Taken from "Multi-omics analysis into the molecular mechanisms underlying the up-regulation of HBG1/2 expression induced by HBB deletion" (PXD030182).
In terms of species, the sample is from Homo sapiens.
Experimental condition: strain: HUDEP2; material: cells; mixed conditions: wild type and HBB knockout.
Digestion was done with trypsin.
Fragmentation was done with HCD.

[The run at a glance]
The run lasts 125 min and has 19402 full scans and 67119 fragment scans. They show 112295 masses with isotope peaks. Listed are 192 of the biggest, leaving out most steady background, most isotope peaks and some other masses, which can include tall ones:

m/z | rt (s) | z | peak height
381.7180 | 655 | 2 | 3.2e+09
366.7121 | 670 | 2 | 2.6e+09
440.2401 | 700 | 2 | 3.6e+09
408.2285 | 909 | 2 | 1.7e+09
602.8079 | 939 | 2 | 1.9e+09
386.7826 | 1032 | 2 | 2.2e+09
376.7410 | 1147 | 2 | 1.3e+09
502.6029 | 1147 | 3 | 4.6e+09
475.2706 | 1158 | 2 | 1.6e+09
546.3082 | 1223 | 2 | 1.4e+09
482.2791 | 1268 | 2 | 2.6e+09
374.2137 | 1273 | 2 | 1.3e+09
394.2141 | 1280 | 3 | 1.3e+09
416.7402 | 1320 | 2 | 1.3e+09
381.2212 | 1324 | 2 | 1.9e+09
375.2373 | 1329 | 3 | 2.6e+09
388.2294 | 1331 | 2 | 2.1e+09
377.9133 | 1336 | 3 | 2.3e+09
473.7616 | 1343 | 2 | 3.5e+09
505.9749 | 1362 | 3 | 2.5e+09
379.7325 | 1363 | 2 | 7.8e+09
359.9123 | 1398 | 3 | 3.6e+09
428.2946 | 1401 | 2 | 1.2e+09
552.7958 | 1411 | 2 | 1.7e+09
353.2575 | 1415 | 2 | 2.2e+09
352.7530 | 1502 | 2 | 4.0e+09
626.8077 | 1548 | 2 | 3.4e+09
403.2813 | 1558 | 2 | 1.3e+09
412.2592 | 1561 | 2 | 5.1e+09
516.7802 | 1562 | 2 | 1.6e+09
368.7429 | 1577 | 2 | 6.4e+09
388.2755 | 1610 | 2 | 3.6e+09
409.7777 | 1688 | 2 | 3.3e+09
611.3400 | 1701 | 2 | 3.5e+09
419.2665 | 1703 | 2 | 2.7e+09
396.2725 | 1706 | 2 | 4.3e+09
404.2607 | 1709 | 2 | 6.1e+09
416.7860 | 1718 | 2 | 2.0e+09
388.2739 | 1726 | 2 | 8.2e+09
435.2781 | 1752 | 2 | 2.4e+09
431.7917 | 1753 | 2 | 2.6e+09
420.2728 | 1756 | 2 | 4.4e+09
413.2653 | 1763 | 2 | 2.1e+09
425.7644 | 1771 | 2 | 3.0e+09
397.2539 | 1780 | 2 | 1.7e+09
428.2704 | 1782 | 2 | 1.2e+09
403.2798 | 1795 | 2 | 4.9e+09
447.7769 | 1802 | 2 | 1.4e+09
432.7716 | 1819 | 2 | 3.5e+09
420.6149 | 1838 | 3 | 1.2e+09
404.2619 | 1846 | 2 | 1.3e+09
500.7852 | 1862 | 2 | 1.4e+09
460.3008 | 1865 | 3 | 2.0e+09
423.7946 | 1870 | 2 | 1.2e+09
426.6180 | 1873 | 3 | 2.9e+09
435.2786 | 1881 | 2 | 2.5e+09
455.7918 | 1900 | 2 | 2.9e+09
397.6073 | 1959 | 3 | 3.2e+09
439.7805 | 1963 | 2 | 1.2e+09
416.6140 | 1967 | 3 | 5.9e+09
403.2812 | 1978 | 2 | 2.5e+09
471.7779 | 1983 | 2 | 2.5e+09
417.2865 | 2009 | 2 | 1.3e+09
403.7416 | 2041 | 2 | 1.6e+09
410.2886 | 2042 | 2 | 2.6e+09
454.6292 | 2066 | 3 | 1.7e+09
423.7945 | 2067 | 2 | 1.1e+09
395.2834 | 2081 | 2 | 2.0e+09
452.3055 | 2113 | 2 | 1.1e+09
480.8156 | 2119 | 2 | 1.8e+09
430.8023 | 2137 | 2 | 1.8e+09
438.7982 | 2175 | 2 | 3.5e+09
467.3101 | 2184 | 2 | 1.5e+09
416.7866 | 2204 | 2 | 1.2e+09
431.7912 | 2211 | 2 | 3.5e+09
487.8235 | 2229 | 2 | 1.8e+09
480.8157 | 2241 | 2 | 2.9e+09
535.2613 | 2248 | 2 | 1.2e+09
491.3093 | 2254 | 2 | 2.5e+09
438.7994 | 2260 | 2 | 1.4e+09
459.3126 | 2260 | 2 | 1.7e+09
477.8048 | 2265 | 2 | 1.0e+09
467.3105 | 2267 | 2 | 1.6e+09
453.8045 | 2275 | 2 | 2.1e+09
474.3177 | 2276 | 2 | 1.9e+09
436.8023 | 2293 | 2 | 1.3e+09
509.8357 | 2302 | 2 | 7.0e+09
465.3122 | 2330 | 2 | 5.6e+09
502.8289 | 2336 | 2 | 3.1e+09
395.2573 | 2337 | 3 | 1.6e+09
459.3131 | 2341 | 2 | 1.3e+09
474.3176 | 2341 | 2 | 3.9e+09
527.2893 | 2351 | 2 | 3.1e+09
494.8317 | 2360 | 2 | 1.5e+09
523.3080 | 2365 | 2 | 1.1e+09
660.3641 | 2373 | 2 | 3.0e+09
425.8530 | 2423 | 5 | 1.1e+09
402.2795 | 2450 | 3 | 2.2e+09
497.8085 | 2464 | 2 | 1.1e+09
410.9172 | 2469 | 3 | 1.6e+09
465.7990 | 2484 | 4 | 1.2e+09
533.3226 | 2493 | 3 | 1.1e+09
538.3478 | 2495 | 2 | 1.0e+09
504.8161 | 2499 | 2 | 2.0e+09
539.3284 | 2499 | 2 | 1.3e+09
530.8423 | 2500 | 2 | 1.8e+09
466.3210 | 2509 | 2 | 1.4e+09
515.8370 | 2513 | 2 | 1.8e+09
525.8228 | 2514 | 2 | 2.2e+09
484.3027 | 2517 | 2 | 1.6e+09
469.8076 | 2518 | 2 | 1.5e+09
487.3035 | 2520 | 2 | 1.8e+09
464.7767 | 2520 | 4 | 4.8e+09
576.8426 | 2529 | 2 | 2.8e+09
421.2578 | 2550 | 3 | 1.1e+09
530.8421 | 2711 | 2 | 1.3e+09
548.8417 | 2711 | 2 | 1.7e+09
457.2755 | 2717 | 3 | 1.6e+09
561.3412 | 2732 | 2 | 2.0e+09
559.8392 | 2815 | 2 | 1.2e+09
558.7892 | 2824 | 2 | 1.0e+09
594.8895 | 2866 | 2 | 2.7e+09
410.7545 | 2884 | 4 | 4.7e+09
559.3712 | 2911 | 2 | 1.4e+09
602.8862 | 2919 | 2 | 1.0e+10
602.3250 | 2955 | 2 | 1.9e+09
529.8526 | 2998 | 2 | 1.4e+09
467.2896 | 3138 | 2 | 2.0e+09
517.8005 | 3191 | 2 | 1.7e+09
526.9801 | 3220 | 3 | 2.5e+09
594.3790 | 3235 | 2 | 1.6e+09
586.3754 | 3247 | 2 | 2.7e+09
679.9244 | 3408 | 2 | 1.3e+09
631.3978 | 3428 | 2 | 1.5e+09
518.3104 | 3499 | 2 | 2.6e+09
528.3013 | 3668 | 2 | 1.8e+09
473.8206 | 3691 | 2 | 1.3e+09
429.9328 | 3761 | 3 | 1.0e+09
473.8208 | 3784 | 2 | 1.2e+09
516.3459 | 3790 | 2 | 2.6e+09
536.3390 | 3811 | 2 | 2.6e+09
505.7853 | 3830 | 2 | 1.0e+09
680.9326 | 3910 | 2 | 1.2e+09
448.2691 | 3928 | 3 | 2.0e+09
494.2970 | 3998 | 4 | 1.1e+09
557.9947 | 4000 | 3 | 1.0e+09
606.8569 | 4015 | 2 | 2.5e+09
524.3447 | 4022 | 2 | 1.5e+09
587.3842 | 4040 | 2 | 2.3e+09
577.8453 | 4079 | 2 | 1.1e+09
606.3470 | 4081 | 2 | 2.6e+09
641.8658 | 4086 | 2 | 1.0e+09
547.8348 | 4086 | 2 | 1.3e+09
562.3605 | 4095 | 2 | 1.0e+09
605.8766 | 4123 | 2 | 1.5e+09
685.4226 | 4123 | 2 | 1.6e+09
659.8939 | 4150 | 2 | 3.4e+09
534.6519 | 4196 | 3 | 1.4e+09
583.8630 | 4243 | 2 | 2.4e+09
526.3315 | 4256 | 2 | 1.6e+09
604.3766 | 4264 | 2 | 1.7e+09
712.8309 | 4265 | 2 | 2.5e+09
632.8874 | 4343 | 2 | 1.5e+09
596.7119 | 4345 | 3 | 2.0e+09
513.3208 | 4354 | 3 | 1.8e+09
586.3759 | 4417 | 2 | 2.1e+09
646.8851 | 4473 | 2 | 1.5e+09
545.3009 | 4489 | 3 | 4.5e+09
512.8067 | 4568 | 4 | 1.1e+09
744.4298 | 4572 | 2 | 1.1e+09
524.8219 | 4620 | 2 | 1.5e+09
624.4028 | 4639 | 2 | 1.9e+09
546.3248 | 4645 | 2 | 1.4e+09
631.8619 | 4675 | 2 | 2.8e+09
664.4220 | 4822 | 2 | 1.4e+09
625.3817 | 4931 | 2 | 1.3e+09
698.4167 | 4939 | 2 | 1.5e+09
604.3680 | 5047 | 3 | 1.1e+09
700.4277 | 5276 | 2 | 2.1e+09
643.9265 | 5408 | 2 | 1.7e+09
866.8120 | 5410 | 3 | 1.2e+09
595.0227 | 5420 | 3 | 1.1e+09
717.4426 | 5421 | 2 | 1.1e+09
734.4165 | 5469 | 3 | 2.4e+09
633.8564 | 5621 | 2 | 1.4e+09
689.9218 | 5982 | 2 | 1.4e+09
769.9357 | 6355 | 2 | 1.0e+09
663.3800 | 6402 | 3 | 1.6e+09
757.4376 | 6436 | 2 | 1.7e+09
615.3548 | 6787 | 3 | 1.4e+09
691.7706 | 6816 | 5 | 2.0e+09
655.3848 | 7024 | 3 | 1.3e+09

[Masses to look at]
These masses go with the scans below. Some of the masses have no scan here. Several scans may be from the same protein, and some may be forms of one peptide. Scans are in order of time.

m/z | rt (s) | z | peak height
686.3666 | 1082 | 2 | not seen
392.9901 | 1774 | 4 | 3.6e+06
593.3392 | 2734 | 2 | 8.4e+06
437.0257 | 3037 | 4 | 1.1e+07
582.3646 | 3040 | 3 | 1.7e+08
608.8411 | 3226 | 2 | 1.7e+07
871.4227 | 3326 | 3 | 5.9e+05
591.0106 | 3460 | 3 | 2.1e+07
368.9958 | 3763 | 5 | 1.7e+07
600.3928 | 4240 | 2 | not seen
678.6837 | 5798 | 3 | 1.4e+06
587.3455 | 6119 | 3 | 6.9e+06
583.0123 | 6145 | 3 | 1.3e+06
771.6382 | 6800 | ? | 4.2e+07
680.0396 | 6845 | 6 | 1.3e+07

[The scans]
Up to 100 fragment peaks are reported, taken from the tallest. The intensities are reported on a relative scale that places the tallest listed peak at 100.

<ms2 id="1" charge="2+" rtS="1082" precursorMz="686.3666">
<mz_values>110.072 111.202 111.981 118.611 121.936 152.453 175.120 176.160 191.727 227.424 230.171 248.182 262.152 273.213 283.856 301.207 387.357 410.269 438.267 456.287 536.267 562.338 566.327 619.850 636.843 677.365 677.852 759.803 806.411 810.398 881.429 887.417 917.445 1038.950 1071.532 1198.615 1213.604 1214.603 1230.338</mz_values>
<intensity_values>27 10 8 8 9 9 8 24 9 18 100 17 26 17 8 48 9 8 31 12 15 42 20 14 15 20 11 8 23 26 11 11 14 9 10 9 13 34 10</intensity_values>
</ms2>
Labelled peaks:
mz,ion
562.338,y3 +AK[TMT6plex]D
677.365,y4 +D
806.411,y5 +E
1071.532,y7 +HQ
536.267,y7(2+)
301.207,b1 +[TMT6plex]-A
438.267,b2 +H
566.327,b3 +Q
810.398,b5 +ED
881.429,b6 +A
619.850,b7(2+) +K[TMT6plex]
917.445,y6-NH3
273.213,a1
410.269,a2
677.852,prec-NH3(2+)
110.072,imm H
230.171,whole tag
Best hit: [TMT6plex]-AHQEDAK[TMT6plex]D
Confidence in the match: almost certain, 99%
Also possible: nothing close

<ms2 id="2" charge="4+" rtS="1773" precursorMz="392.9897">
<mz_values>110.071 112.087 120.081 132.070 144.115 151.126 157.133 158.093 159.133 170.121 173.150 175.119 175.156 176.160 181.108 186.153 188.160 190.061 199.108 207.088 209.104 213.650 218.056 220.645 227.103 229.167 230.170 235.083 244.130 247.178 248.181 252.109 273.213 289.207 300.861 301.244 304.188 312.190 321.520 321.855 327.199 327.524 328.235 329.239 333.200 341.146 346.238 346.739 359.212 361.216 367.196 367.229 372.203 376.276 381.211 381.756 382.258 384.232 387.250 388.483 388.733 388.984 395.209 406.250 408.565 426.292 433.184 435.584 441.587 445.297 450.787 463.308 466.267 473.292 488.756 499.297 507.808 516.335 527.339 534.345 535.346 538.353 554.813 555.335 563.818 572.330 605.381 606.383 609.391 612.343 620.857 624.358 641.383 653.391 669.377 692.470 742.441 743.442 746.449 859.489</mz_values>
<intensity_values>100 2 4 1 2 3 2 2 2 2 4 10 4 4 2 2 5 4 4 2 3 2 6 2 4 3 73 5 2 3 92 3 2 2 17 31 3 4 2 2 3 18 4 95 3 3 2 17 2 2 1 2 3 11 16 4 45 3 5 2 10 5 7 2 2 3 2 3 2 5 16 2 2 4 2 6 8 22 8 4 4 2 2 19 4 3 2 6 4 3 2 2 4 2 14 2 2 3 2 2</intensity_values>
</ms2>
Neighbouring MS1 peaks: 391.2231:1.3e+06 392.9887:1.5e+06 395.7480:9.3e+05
Labelled peaks: no assignments
Best hit: unknown

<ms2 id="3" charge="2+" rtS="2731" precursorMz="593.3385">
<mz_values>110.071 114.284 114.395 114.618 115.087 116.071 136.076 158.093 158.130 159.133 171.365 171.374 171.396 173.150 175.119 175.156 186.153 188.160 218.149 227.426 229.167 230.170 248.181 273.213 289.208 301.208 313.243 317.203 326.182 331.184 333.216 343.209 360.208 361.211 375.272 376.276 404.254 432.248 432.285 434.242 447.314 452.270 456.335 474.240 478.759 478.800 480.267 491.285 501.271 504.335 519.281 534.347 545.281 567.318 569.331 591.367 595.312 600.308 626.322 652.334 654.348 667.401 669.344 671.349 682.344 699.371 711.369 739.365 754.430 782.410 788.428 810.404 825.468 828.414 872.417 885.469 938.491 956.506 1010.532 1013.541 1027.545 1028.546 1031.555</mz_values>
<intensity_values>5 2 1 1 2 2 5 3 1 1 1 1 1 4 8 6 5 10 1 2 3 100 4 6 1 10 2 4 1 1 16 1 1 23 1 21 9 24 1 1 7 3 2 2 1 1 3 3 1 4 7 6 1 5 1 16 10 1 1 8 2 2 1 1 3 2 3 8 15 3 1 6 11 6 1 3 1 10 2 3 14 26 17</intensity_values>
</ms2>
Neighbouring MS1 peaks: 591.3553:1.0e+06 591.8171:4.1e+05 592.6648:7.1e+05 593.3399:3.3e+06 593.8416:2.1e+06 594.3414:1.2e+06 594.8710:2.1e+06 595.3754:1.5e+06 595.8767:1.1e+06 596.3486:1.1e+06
Labelled peaks:
mz,ion
376.276,y1 +K[TMT6plex]
447.314,y2 +A
534.347,y3 +S
591.367,y4 +G
754.430,y5 +Y
825.468,y6 +A
361.211,b1 +[TMT6plex]-M
432.248,b2 +A
595.312,b3 +Y
652.334,b4 +G
739.365,b5 +S
810.404,b6 +A
333.216,a1
404.254,a2
567.318,a3
711.369,a5
782.410,a6
136.076,imm Y
230.170,whole tag
Best hit: [TMT6plex]-MAYGSAK[TMT6plex]
Confidence in the match: almost certain, 99%
Also possible: nothing close

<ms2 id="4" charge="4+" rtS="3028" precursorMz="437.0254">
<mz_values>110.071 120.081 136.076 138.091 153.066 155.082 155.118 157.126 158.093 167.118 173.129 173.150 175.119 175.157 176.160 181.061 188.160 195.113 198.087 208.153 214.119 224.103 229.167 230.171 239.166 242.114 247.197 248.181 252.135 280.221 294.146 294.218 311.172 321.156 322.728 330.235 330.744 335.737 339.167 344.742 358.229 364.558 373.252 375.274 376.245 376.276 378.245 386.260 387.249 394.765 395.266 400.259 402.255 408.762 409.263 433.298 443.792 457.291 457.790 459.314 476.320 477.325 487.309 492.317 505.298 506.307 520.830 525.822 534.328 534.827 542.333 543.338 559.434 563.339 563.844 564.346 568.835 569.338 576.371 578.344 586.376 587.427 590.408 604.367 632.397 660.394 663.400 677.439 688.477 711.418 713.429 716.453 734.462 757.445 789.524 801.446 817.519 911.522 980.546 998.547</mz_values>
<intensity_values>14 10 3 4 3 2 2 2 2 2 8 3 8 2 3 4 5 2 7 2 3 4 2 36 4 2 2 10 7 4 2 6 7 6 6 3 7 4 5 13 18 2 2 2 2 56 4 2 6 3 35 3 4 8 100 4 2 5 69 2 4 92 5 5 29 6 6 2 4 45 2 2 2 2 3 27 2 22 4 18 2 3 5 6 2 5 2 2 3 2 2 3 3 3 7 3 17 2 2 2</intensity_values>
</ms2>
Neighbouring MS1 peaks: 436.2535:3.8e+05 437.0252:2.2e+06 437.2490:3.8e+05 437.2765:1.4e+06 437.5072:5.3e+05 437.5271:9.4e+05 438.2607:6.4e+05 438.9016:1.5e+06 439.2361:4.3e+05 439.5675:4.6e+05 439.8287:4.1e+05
Labelled peaks:
mz,ion
376.276,y1 +K[TMT6plex]
477.325,y2 +T
239.166,y2(2+)
590.408,y3 +I
677.439,y4 +S
734.462,y5 +G
587.427,b1 +[TMT6plex]-K[TMT6plex]
294.218,b1(2+)
688.477,b2 +T
344.742,b2(2+)
817.519,b3 +E
409.263,b3(2+)
457.790,b4(2+) +P
534.827,b6(2+) +PG
578.344,b7(2+) +S
459.314,y2-H2O
716.453,y5-H2O
335.737,b2-H2O(2+)
400.259,b3-H2O(2+)
525.822,b6-H2O(2+)
569.338,b7-H2O(2+)
559.434,a1
789.524,a3
155.082,PG internal
167.118,PP-CO internal
195.113,PP internal
224.103,PGS-H2O internal
242.114,PGS internal
252.135,PPG internal
339.167,PPGS internal
230.171,whole tag
Best hit: [TMT6plex]-K[TMT6plex]TEPPGSITK[TMT6plex]
Confidence in the match: almost certain, 99%
Also possible: nothing close

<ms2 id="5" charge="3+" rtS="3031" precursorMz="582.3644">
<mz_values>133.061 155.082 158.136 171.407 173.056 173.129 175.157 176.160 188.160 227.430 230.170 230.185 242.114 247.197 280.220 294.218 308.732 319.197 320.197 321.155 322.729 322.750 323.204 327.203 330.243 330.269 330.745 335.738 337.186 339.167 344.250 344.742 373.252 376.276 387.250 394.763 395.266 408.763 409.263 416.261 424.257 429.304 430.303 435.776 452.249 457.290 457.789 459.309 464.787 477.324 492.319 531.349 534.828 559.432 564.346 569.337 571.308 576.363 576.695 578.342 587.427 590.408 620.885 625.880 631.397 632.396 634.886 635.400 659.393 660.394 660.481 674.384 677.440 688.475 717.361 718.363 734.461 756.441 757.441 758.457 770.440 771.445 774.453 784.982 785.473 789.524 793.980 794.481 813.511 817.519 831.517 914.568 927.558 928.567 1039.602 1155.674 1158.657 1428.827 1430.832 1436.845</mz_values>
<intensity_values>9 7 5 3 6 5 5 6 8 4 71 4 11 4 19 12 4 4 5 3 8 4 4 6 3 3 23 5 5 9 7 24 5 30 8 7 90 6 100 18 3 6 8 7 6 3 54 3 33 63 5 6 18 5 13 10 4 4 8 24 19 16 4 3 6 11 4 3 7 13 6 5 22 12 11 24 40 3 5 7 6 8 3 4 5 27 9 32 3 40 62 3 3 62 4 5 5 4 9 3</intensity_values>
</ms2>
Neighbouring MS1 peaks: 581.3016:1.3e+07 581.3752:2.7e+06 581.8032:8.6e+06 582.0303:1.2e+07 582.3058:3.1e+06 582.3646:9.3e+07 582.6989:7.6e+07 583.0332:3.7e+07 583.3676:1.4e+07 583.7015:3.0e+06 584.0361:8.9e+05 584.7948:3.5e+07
The same neutral mass as scan 4, in a different charge state and at about the same time. Shared peaks include that scan's b4(2+), b6(2+), b7(2+), y1, y2, y3, y4 and y5.
Labelled peaks:
mz,ion
376.276,y1 +K[TMT6plex]
477.324,y2 +T
590.408,y3 +I
677.440,y4 +S
734.461,y5 +G
831.517,y6 +P
416.261,y6(2+)
928.567,y7 +P
464.787,y7(2+)
1158.657,y9 +TE
587.427,b1 +[TMT6plex]-K[TMT6plex]
294.218,b1(2+)
688.475,b2 +T
344.742,b2(2+)
817.519,b3 +E
409.263,b3(2+)
914.568,b4 +P
457.789,b4(2+)
534.828,b6(2+) +PG
1155.674,b7 +S
578.342,b7(2+)
634.886,b8(2+) +I
459.309,y2-H2O
813.511,y6-H2O
1039.602,y8-H2O
335.738,b2-H2O(2+)
569.337,b7-H2O(2+)
625.880,b8-H2O(2+)
559.432,a1
660.481,a2
789.524,a3
576.363,prec-H2O(3+)
155.082,PG internal
242.114,PGS internal
339.167,PPGS internal
452.249,PPGSI internal
230.170,whole tag
576.695,prec-H2O(3+) isotope
Best hit: [TMT6plex]-K[TMT6plex]TEPPGSITK[TMT6plex]
Confidence in the match: almost certain, 99%
Also possible: nothing close

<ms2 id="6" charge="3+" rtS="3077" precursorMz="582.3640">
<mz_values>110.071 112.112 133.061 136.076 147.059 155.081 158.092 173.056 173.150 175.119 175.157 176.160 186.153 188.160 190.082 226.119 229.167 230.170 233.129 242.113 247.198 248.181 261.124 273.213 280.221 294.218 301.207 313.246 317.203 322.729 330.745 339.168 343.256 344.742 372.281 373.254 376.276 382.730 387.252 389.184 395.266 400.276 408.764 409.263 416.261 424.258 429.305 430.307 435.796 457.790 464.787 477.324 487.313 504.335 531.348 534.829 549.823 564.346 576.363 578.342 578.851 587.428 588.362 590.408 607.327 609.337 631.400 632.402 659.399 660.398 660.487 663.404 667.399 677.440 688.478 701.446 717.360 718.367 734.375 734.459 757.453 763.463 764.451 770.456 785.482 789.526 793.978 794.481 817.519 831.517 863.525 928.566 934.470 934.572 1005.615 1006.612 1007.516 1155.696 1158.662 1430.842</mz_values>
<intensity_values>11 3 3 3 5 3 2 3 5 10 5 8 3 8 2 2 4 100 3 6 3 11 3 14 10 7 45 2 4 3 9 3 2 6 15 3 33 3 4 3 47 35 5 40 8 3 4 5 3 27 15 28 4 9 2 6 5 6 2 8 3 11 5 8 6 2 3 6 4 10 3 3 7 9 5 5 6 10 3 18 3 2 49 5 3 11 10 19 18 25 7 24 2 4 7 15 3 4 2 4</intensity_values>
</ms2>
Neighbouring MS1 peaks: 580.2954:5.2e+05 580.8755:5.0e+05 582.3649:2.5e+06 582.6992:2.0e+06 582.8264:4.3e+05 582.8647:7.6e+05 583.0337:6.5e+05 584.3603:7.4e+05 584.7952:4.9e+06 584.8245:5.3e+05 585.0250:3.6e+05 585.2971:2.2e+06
Same precursor as scan 5. Shared peaks include that scan's y3, y4, y5, y6, y6(2+), y7, y7(2+) and y9.
Labelled peaks:
mz,ion
376.276,y1 +K[TMT6plex]
477.324,y2 +T
590.408,y3 +I
677.440,y4 +S
734.459,y5 +G
831.517,y6 +P
416.261,y6(2+)
928.566,y7 +P
464.787,y7(2+)
1158.662,y9 +TE
587.428,b1 +[TMT6plex]-K[TMT6plex]
294.218,b1(2+)
688.478,b2 +T
344.742,b2(2+)
817.519,b3 +E
409.263,b3(2+)
457.790,b4(2+) +P
534.829,b6(2+) +PG
578.342,b7(2+) +S
660.487,a2
789.526,a3
576.363,prec-H2O(3+)
242.113,PGS internal
339.168,PPGS internal
230.170,whole tag
Best hit: [TMT6plex]-K[TMT6plex]TEPPGSITK[TMT6plex]
Confidence in the match: almost certain, 99%
Also possible: nothing close

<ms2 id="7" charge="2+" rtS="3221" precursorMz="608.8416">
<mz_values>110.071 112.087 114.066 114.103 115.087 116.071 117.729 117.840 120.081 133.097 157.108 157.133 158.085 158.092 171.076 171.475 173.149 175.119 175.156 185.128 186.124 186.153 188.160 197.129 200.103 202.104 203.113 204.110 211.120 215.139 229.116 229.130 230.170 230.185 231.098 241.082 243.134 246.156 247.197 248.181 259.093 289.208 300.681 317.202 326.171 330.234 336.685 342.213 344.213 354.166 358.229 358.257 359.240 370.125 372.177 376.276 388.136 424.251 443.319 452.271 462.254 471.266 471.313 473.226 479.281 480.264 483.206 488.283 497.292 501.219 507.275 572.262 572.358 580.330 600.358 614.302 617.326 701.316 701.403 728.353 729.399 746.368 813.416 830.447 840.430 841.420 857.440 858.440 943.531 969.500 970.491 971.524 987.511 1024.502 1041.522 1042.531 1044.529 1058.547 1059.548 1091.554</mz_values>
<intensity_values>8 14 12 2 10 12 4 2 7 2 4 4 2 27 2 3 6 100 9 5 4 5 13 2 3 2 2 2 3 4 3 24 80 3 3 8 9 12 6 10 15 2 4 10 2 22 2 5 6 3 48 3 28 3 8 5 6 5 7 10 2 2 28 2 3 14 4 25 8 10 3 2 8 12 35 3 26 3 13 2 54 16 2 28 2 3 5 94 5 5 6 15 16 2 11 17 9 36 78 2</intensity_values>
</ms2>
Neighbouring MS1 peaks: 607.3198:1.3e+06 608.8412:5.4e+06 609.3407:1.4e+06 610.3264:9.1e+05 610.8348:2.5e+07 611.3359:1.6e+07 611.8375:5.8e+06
Labelled peaks:
mz,ion
175.119,y1 +R
246.156,y2 +A
359.240,y3 +I
488.283,y4 +E
617.326,y5 +E
746.368,y6 +E
358.229,b1 +[TMT6plex]-Q
471.313,b2 +L
600.358,b3 +E
729.399,b4 +E
858.440,b5 +E
971.524,b6 +I
157.108,y1-H2O
158.092,y1-NH3
229.130,y2-NH3
342.213,y3-NH3
728.353,y6-H2O
840.430,b5-H2O
841.420,b5-NH3
330.234,a1
443.319,a2
572.358,a3
701.403,a4
830.447,a5
943.531,a6
157.133,IA-CO internal
185.128,IA internal
215.139,LE-CO internal
231.098,EE-CO internal
241.082,EE-H2O internal
243.134,LE internal
259.093,EE internal
354.166,LEE-H2O internal
370.125,EEE-H2O internal
372.177,LEE internal
388.136,EEE internal
501.219,LEEE internal
112.087,imm R-NH3
230.170,whole tag
Best hit: [TMT6plex]-QLEEEIAR
Confidence in the match: almost certain, 99%
Also possible: nothing close

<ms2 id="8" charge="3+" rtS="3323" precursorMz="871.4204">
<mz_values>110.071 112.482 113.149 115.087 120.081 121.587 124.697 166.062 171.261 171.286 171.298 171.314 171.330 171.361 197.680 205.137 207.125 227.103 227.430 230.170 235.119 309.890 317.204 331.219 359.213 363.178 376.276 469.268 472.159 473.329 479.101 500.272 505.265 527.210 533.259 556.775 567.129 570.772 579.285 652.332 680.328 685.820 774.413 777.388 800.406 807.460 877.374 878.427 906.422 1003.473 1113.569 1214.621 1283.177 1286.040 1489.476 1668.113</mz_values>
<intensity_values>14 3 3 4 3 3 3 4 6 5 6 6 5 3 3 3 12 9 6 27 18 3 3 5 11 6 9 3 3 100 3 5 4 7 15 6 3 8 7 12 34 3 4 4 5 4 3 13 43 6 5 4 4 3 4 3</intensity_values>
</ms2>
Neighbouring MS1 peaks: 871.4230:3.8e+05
Labelled peaks:
mz,ion
376.276,y1 +K[+229.1629]
473.329,y2 +P
774.413,y5 +GQ[+0.9840]D
500.272,y7(2+) +PQ
1113.569,y9 +GG
1214.621,y10 +T
359.213,b1 +[+229.1629]-E
533.259,b2 +C[+71.0371]
680.328,b3 +F
777.388,b4 +P
906.422,b5 +E
1003.473,b6 +P
570.772,b7(2+) +H
331.219,a1
505.265,a2
652.332,a3
878.427,a5
207.125,PH-CO internal
227.103,PE internal
235.119,PH internal
363.178,PHQ internal
527.210,PQGQ[+0.9840]D internal
110.071,imm H
120.081,imm F
230.170,whole tag
Best hit: [+229.1629]-EC[+71.0371]FPEPHQETGGPQGQ[+0.9840]DPK[+229.1629] as its M+1 isotope
Confidence in the match: more likely than not, 65%
Also possible: [+229.1629]-EC[+71.0371]FPEPHQETGGPQ[+0.9840]GQDPK[+229.1629] as its M+1 isotope (less likely, 10%)

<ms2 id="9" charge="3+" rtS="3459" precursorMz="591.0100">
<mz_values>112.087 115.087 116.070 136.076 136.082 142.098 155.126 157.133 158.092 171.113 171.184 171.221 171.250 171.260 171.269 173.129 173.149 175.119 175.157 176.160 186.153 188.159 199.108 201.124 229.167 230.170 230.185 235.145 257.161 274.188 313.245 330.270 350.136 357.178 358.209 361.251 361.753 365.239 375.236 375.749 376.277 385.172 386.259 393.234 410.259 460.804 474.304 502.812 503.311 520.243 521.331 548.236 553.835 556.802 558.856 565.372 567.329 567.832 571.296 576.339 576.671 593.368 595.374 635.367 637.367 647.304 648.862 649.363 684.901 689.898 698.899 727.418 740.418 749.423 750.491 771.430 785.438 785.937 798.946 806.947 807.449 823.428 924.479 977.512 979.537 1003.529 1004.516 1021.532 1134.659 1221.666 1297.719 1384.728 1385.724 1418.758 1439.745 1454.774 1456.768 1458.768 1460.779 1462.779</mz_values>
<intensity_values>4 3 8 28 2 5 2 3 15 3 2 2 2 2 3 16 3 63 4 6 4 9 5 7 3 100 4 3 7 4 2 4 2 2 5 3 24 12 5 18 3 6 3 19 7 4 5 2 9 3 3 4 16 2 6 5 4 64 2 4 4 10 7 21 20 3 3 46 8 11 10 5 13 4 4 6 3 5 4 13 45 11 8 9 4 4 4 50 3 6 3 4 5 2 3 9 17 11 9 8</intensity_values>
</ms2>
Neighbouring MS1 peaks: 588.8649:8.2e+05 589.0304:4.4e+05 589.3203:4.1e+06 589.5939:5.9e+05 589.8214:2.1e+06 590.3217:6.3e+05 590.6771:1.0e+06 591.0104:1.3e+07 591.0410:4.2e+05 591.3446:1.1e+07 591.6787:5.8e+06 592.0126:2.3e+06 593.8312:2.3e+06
Labelled peaks:
mz,ion
175.119,y1 +R
274.188,y2 +V
375.236,y3 +T
474.304,y4 +V
637.367,y5 +Y
823.428,y7 +GE
924.479,y8 +T
1021.532,y9 +P
689.898,y10(2+) +K[TMT6plex]
393.234,b1 +[TMT6plex]-Y
750.491,b2 +K[TMT6plex]
375.749,b2(2+)
503.311,b5(2+) +PTG
1134.659,b6 +E
567.832,b6(2+)
1297.719,b7 +Y
649.363,b7(2+)
698.899,b8(2+) +V
749.423,b9(2+) +T
158.092,y1-NH3
257.161,y2-NH3
358.209,y3-NH3
1003.529,y9-H2O
740.418,b9-H2O(2+)
365.239,a1
171.113,PT-CO internal
173.129,VT-CO internal
199.108,PT internal
201.124,VT internal
350.136,GEY internal
385.172,PTGE internal
548.236,PTGEY internal
647.304,PTGEYV internal
112.087,imm R-NH3
136.076,imm Y
230.170,whole tag
Best hit: [TMT6plex]-YK[TMT6plex]PTGEYVTVR
Confidence in the match: almost certain, 99%
Also possible: nothing close

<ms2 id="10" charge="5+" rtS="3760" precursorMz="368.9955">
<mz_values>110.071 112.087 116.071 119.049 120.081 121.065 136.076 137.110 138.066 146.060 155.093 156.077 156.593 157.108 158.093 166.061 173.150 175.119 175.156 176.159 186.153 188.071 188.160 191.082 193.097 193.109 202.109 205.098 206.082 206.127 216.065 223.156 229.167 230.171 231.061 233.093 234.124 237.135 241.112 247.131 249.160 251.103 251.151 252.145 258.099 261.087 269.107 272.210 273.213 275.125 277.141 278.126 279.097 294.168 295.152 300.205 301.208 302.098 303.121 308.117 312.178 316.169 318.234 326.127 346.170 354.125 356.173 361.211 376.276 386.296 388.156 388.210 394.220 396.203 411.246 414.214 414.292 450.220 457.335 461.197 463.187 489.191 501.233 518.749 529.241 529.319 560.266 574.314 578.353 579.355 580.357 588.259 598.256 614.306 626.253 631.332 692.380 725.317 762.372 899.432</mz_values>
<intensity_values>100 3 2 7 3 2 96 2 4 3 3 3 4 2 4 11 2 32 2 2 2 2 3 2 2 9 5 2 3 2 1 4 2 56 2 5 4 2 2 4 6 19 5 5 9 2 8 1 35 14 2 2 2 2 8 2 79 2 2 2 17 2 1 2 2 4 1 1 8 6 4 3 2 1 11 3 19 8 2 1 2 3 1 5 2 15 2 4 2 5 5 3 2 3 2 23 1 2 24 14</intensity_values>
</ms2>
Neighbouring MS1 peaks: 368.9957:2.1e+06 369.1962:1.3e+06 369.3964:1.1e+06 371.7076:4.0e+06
Labelled peaks:
mz,ion
175.119,y1 +R
312.178,y2 +H
156.593,y2(2+)
411.246,y3 +V
206.127,y3(2+)
574.314,y4 +Y
631.332,y5 +G
316.169,y5(2+)
762.372,y6 +M
899.432,y7 +H
450.220,y7(2+)
518.749,y8(2+) +H
346.170,y8(3+)
301.208,b1 +[TMT6plex]-A
414.292,b2 +L
529.319,b3 +D
692.380,b4 +Y
157.108,y1-H2O
158.093,y1-NH3
294.168,y2-H2O
295.152,y2-NH3
394.220,y3-NH3
614.306,y5-NH3
273.213,a1
386.296,a2
223.156,IH-CO internal
237.135,VH internal
241.112,HM-CO internal
247.131,HH-CO internal
251.103,DY-CO internal
251.151,IH internal
269.107,HM internal
275.125,HH internal
279.097,DY internal
326.127,HMG internal
388.210,IHH internal
414.214,YIH internal
463.187,HHMG internal
489.191,HMGY internal
529.241,DYIH internal
110.071,imm H
112.087,imm R-NH3
136.076,imm Y
230.171,whole tag
Best hit: [TMT6plex]-ALDYIHHMGYVHR
Confidence in the match: almost certain, 99%
Also possible: nothing close

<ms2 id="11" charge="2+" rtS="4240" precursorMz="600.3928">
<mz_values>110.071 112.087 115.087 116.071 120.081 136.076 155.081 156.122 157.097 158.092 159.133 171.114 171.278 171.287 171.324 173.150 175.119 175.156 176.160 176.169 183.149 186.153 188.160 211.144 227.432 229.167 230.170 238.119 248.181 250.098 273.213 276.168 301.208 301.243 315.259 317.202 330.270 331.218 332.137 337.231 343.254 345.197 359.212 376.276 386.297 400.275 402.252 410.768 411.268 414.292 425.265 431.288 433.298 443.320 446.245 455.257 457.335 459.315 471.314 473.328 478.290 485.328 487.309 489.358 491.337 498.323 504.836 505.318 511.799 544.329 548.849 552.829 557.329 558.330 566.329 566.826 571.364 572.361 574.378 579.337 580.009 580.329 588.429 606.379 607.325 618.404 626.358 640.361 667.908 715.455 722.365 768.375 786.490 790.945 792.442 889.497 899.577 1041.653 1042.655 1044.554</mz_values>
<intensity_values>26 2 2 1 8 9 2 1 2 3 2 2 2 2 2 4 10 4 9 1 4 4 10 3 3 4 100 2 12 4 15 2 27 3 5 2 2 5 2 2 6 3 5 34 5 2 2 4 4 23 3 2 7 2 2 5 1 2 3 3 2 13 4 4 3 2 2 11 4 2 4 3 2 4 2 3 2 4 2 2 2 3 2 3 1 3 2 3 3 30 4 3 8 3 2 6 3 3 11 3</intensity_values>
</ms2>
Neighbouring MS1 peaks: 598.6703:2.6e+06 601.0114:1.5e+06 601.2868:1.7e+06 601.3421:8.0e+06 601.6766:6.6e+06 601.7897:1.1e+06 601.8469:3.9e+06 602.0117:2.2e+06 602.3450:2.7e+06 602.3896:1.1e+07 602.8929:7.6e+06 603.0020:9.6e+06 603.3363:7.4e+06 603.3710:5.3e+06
Labelled peaks:
mz,ion
376.276,y1 +K[TMT6plex]
505.318,y2 +E
618.404,y3 +I
715.455,y4 +P
786.490,y5 +A
899.577,y6 +L
301.208,b1 +[TMT6plex]-A
414.292,b2 +L
485.328,b3 +A
487.309,y2-H2O
273.213,a1
386.297,a2
457.335,a3
230.170,whole tag
Best hit: [TMT6plex]-ALAPIEK[TMT6plex]
Confidence in the match: almost certain, 98%
Also possible: nothing close

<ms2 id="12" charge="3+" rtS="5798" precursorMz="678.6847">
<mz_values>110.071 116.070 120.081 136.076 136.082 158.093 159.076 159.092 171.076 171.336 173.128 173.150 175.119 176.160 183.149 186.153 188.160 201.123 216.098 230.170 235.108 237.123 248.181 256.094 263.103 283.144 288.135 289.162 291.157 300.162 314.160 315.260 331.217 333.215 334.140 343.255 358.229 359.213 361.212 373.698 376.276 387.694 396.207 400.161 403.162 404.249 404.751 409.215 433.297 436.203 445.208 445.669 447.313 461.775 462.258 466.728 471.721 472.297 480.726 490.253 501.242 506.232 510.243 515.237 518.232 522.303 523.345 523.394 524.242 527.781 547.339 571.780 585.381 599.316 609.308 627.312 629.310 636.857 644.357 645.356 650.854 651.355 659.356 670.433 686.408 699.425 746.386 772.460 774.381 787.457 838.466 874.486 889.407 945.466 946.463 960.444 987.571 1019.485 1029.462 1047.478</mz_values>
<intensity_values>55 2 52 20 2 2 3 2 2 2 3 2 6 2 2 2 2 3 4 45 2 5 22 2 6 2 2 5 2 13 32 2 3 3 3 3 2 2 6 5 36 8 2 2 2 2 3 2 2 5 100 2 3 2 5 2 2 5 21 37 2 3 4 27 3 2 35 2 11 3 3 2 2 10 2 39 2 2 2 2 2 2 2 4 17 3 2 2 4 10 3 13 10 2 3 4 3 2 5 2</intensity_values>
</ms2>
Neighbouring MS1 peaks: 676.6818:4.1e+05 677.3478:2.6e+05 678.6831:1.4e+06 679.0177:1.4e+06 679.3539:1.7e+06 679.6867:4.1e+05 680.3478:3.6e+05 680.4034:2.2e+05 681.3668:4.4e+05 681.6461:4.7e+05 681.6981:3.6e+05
Labelled peaks:
mz,ion
376.276,y1 +K[TMT6plex]
523.345,y2 +F
686.408,y3 +Y
787.457,y4 +T
874.486,y5 +S
987.571,y6 +L
361.212,b1 +[TMT6plex]-M
490.253,b2 +E
627.312,b3 +H
314.160,b3(2+)
774.381,b4 +F
387.694,b4(2+)
889.407,b5 +D
445.208,b5(2+)
960.444,b6 +A
480.726,b6(2+)
1047.478,b7 +S
524.242,b7(2+)
609.308,b3-H2O
436.203,b5-H2O(2+)
471.721,b6-H2O(2+)
1029.462,b7-H2O
515.237,b7-H2O(2+)
571.780,b8-H2O(2+)
333.215,a1
462.258,a2
599.316,a3
746.386,a4
1019.485,a7
159.076,AS internal
173.128,SL-CO internal
201.123,SL internal
235.108,FD-CO internal
263.103,FD internal
334.140,FDA internal
400.161,HFD internal
110.071,imm H
120.081,imm F
136.076,imm Y
230.170,whole tag
Best hit: [TMT6plex]-MEHFDASLSTYFK[TMT6plex]
Confidence in the match: almost certain, 99%
Also possible: nothing close

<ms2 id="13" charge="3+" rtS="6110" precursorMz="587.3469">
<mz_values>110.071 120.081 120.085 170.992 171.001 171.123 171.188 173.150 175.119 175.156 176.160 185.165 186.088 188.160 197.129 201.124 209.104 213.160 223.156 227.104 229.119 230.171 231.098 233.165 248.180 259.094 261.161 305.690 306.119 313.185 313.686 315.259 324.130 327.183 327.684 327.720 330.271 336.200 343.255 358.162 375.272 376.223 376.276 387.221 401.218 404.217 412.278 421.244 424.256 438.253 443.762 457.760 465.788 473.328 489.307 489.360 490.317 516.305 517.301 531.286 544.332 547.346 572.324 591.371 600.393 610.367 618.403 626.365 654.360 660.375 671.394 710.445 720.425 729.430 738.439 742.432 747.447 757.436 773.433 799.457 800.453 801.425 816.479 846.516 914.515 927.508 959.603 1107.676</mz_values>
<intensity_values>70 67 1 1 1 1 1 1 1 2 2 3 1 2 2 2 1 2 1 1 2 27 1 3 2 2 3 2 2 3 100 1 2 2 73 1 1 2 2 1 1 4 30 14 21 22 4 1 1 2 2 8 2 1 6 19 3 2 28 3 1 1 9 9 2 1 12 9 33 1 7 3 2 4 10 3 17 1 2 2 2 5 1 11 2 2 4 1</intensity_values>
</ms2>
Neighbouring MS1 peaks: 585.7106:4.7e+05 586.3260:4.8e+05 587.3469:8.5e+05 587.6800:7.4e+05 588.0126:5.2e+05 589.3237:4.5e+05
Labelled peaks:
mz,ion
376.276,y1 +K[+229.1629]
489.360,y2 +L
618.403,y3 +E
747.447,y4 +E
846.516,y5 +V
959.603,y6 +L
404.217,b1 +[+229.1629]-C[+71.0371]
517.301,b2 +L
654.360,b3 +H
327.684,b3(2+)
801.425,b4 +F
401.218,b4(2+)
914.515,b5 +L
457.760,b5(2+)
600.393,y3-H2O
729.430,y4-H2O
376.223,a1
489.307,a2
626.365,a3
773.433,a4
185.165,LV-CO internal
201.124,VE-CO internal
213.160,LV internal
229.119,VE internal
231.098,EE-CO internal
233.165,FL-CO internal
259.094,EE internal
261.161,FL internal
358.162,VEE internal
110.071,imm H
120.081,imm F
230.171,whole tag
Best hit: [+229.1629]-C[+71.0371]LHFLVEELK[+229.1629]
Confidence in the match: highly likely, 90%
Also possible: nothing close

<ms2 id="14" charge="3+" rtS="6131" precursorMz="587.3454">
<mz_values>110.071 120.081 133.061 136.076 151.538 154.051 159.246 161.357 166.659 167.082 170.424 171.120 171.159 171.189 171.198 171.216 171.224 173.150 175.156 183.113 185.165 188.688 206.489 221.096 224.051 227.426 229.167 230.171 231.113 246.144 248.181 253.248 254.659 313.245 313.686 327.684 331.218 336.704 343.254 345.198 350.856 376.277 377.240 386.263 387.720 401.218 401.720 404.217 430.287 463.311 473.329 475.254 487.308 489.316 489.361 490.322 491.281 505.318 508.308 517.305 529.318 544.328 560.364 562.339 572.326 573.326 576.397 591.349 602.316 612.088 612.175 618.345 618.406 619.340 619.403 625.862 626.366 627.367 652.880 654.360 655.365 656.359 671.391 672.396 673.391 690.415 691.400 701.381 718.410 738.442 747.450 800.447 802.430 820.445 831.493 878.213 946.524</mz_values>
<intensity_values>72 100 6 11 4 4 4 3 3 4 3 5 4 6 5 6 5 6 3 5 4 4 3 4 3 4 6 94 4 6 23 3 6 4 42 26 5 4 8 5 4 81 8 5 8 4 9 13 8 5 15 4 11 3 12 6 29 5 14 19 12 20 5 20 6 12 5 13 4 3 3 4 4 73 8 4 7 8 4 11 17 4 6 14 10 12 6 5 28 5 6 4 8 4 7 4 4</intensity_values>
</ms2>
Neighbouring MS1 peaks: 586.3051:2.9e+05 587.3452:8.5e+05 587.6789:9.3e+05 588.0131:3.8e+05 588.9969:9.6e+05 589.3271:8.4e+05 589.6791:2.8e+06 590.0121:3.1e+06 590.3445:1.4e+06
Same precursor as scan 13 and at about the same time. Shared peaks include scan 13's b2, b3, b3(2+), b4(2+), y1, y2, y3 and y4.
Labelled peaks:
mz,ion
376.277,y1 +K[+229.1629]
489.361,y2 +L
618.406,y3 +E
747.450,y4 +E
404.217,b1 +[+229.1629]-C[+71.0371]
517.305,b2 +L
654.360,b3 +H
327.684,b3(2+)
401.218,b4(2+) +F
626.366,a3
110.071,imm H
120.081,imm F
230.171,whole tag
Best hit: [+229.1629]-C[+71.0371]LHFLVEELK[+229.1629]
Confidence in the match: highly likely, 90%
Also possible: nothing close

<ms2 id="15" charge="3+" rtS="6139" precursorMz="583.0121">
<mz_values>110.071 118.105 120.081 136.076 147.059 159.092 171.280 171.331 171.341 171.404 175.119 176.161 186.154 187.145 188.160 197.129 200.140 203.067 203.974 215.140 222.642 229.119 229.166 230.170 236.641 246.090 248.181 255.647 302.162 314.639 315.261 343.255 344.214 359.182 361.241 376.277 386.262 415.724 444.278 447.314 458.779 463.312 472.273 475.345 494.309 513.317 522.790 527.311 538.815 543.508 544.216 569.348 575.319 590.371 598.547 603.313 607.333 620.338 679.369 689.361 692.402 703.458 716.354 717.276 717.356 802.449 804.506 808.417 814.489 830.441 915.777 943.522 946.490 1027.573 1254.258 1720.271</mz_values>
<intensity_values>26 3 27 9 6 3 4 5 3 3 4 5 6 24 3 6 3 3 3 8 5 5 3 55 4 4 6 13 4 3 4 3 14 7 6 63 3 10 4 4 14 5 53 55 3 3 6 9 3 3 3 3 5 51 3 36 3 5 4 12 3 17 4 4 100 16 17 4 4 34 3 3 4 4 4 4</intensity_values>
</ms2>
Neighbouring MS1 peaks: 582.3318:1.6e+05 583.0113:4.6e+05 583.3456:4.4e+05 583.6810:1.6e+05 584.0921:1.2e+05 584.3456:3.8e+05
Labelled peaks:
mz,ion
376.277,y1 +K[TMT6plex]
475.345,y2 +V
590.371,y3 +D
703.458,y4 +L
804.506,y5 +T
344.214,b1 +[TMT6plex]-N
472.273,b2 +Q
603.313,b3 +M
717.356,b4 +N
830.441,b5 +L
943.522,b6 +L
444.278,a2
575.319,a3
689.361,a4
802.449,a5
187.145,LT-CO internal
197.129,LT-H2O internal
215.140,LT internal
229.119,LD internal
246.090,MN internal
230.170,whole tag
Best hit: [TMT6plex]-NQMNLLTLDVK[TMT6plex]
Confidence in the match: almost certain, 99%
Also possible: nothing close

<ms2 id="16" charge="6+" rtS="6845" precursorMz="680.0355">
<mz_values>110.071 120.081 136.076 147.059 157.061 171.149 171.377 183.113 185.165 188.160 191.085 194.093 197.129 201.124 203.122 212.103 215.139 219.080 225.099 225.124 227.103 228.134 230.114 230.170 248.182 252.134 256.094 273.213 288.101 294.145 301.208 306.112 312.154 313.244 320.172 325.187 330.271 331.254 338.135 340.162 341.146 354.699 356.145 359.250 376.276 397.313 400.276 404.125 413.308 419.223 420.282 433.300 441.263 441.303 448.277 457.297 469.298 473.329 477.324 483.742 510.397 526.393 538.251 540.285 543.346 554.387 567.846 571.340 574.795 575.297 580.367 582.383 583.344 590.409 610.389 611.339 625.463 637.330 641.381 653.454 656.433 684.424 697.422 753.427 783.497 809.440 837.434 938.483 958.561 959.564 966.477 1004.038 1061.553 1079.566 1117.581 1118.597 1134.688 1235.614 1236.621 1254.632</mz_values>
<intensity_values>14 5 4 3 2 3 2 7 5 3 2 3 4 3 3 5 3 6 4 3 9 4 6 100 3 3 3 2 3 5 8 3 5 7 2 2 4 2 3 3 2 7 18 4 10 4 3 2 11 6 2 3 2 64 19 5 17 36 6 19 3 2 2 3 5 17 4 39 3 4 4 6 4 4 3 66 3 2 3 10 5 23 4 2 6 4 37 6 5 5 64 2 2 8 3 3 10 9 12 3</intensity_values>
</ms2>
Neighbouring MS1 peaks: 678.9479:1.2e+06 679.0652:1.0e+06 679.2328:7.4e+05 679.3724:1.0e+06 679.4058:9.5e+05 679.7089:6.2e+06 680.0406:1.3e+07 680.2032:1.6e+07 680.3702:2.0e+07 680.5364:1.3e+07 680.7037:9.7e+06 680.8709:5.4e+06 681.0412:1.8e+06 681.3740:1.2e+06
Labelled peaks:
mz,ion
376.276,y1 +K[+229.1629]
473.329,y2 +P
610.389,y3 +H
697.422,y4 +S
1134.688,y8
567.846,y8(2+)
641.381,y9(2+) +F
753.427,y11(2+) +SH
1004.038,y15(2+)
301.208,b1 +[+229.1629]-A
400.276,b2 +V
457.297,b3 +G
571.340,b4 +N
684.424,b5 +I
783.497,b6 +V
359.250,y1-NH3
273.213,a1
543.346,a4
656.433,a5
325.187,PNL internal
404.125,NC[+71.0371]D internal
110.071,imm H
120.081,imm F
230.170,whole tag
Best hit: [+229.1629]-AVGNIVTGTDEQTQVVLNC[+71.0371]DVLSHFPNLLSHPK[+229.1629]
Confidence in the match: highly likely, 90%
Also possible: nothing close

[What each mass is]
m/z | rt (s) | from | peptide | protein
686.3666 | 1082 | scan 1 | [TMT6plex]-AHQEDAK[TMT6plex]D | HEMGN
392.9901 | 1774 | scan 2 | unlabelled | -
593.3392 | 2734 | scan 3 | [TMT6plex]-MAYGSAK[TMT6plex] | STRADA
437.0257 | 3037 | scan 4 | [TMT6plex]-K[TMT6plex]TEPPGSITK[TMT6plex] | HEMGN
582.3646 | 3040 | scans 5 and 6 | [TMT6plex]-K[TMT6plex]TEPPGSITK[TMT6plex] | HEMGN
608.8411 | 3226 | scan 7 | [TMT6plex]-QLEEEIAR | MFN1
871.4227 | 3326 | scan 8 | [+229.1629]-EC[+71.0371]FPEPHQETGGPQGQ[+0.9840]DPK[+229.1629] as its M+1 isotope (uncertain) | HEMGN, if the peptide is right
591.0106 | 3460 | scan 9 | [TMT6plex]-YK[TMT6plex]PTGEYVTVR | STRADA
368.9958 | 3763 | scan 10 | [TMT6plex]-ALDYIHHMGYVHR | STRADA
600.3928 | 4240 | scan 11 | [TMT6plex]-ALAPIEK[TMT6plex] | HEMGN
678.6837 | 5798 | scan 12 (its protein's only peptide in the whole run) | [TMT6plex]-MEHFDASLSTYFK[TMT6plex] | ELOVL5 (rests on one peptide)
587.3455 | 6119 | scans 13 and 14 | [+229.1629]-C[+71.0371]LHFLVEELK[+229.1629] | MFN1
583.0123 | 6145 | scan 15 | [TMT6plex]-NQMNLLTLDVK[TMT6plex] | MFN1
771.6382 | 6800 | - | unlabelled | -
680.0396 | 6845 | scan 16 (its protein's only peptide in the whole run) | [+229.1629]-AVGNIVTGTDEQTQVVLNC[+71.0371]DVLSHFPNLLSHPK[+229.1629] | KPNA3 (rests on one peptide)

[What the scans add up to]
- Scans 1, 4, 5, 6 and 11: 3 peptides of Hemogen (HEMGN, Q9BXL5). These scans cover residues 100-116 and 440-447 of its 484 residues. Scan 8 may belong here too.
- Scans 3, 9 and 10: 3 peptides of STE20-related kinase adapter protein alpha (STRADA, Q7RTN6). These scans cover residues 90-100, 150-156 and 182-194 of its 431 residues.
- Scans 7, 13, 14 and 15: 3 peptides of Mitofusin-1 (MFN1, Q8IWA4). These scans cover residues 260-269, 385-395 and 690-697 of its 741 residues.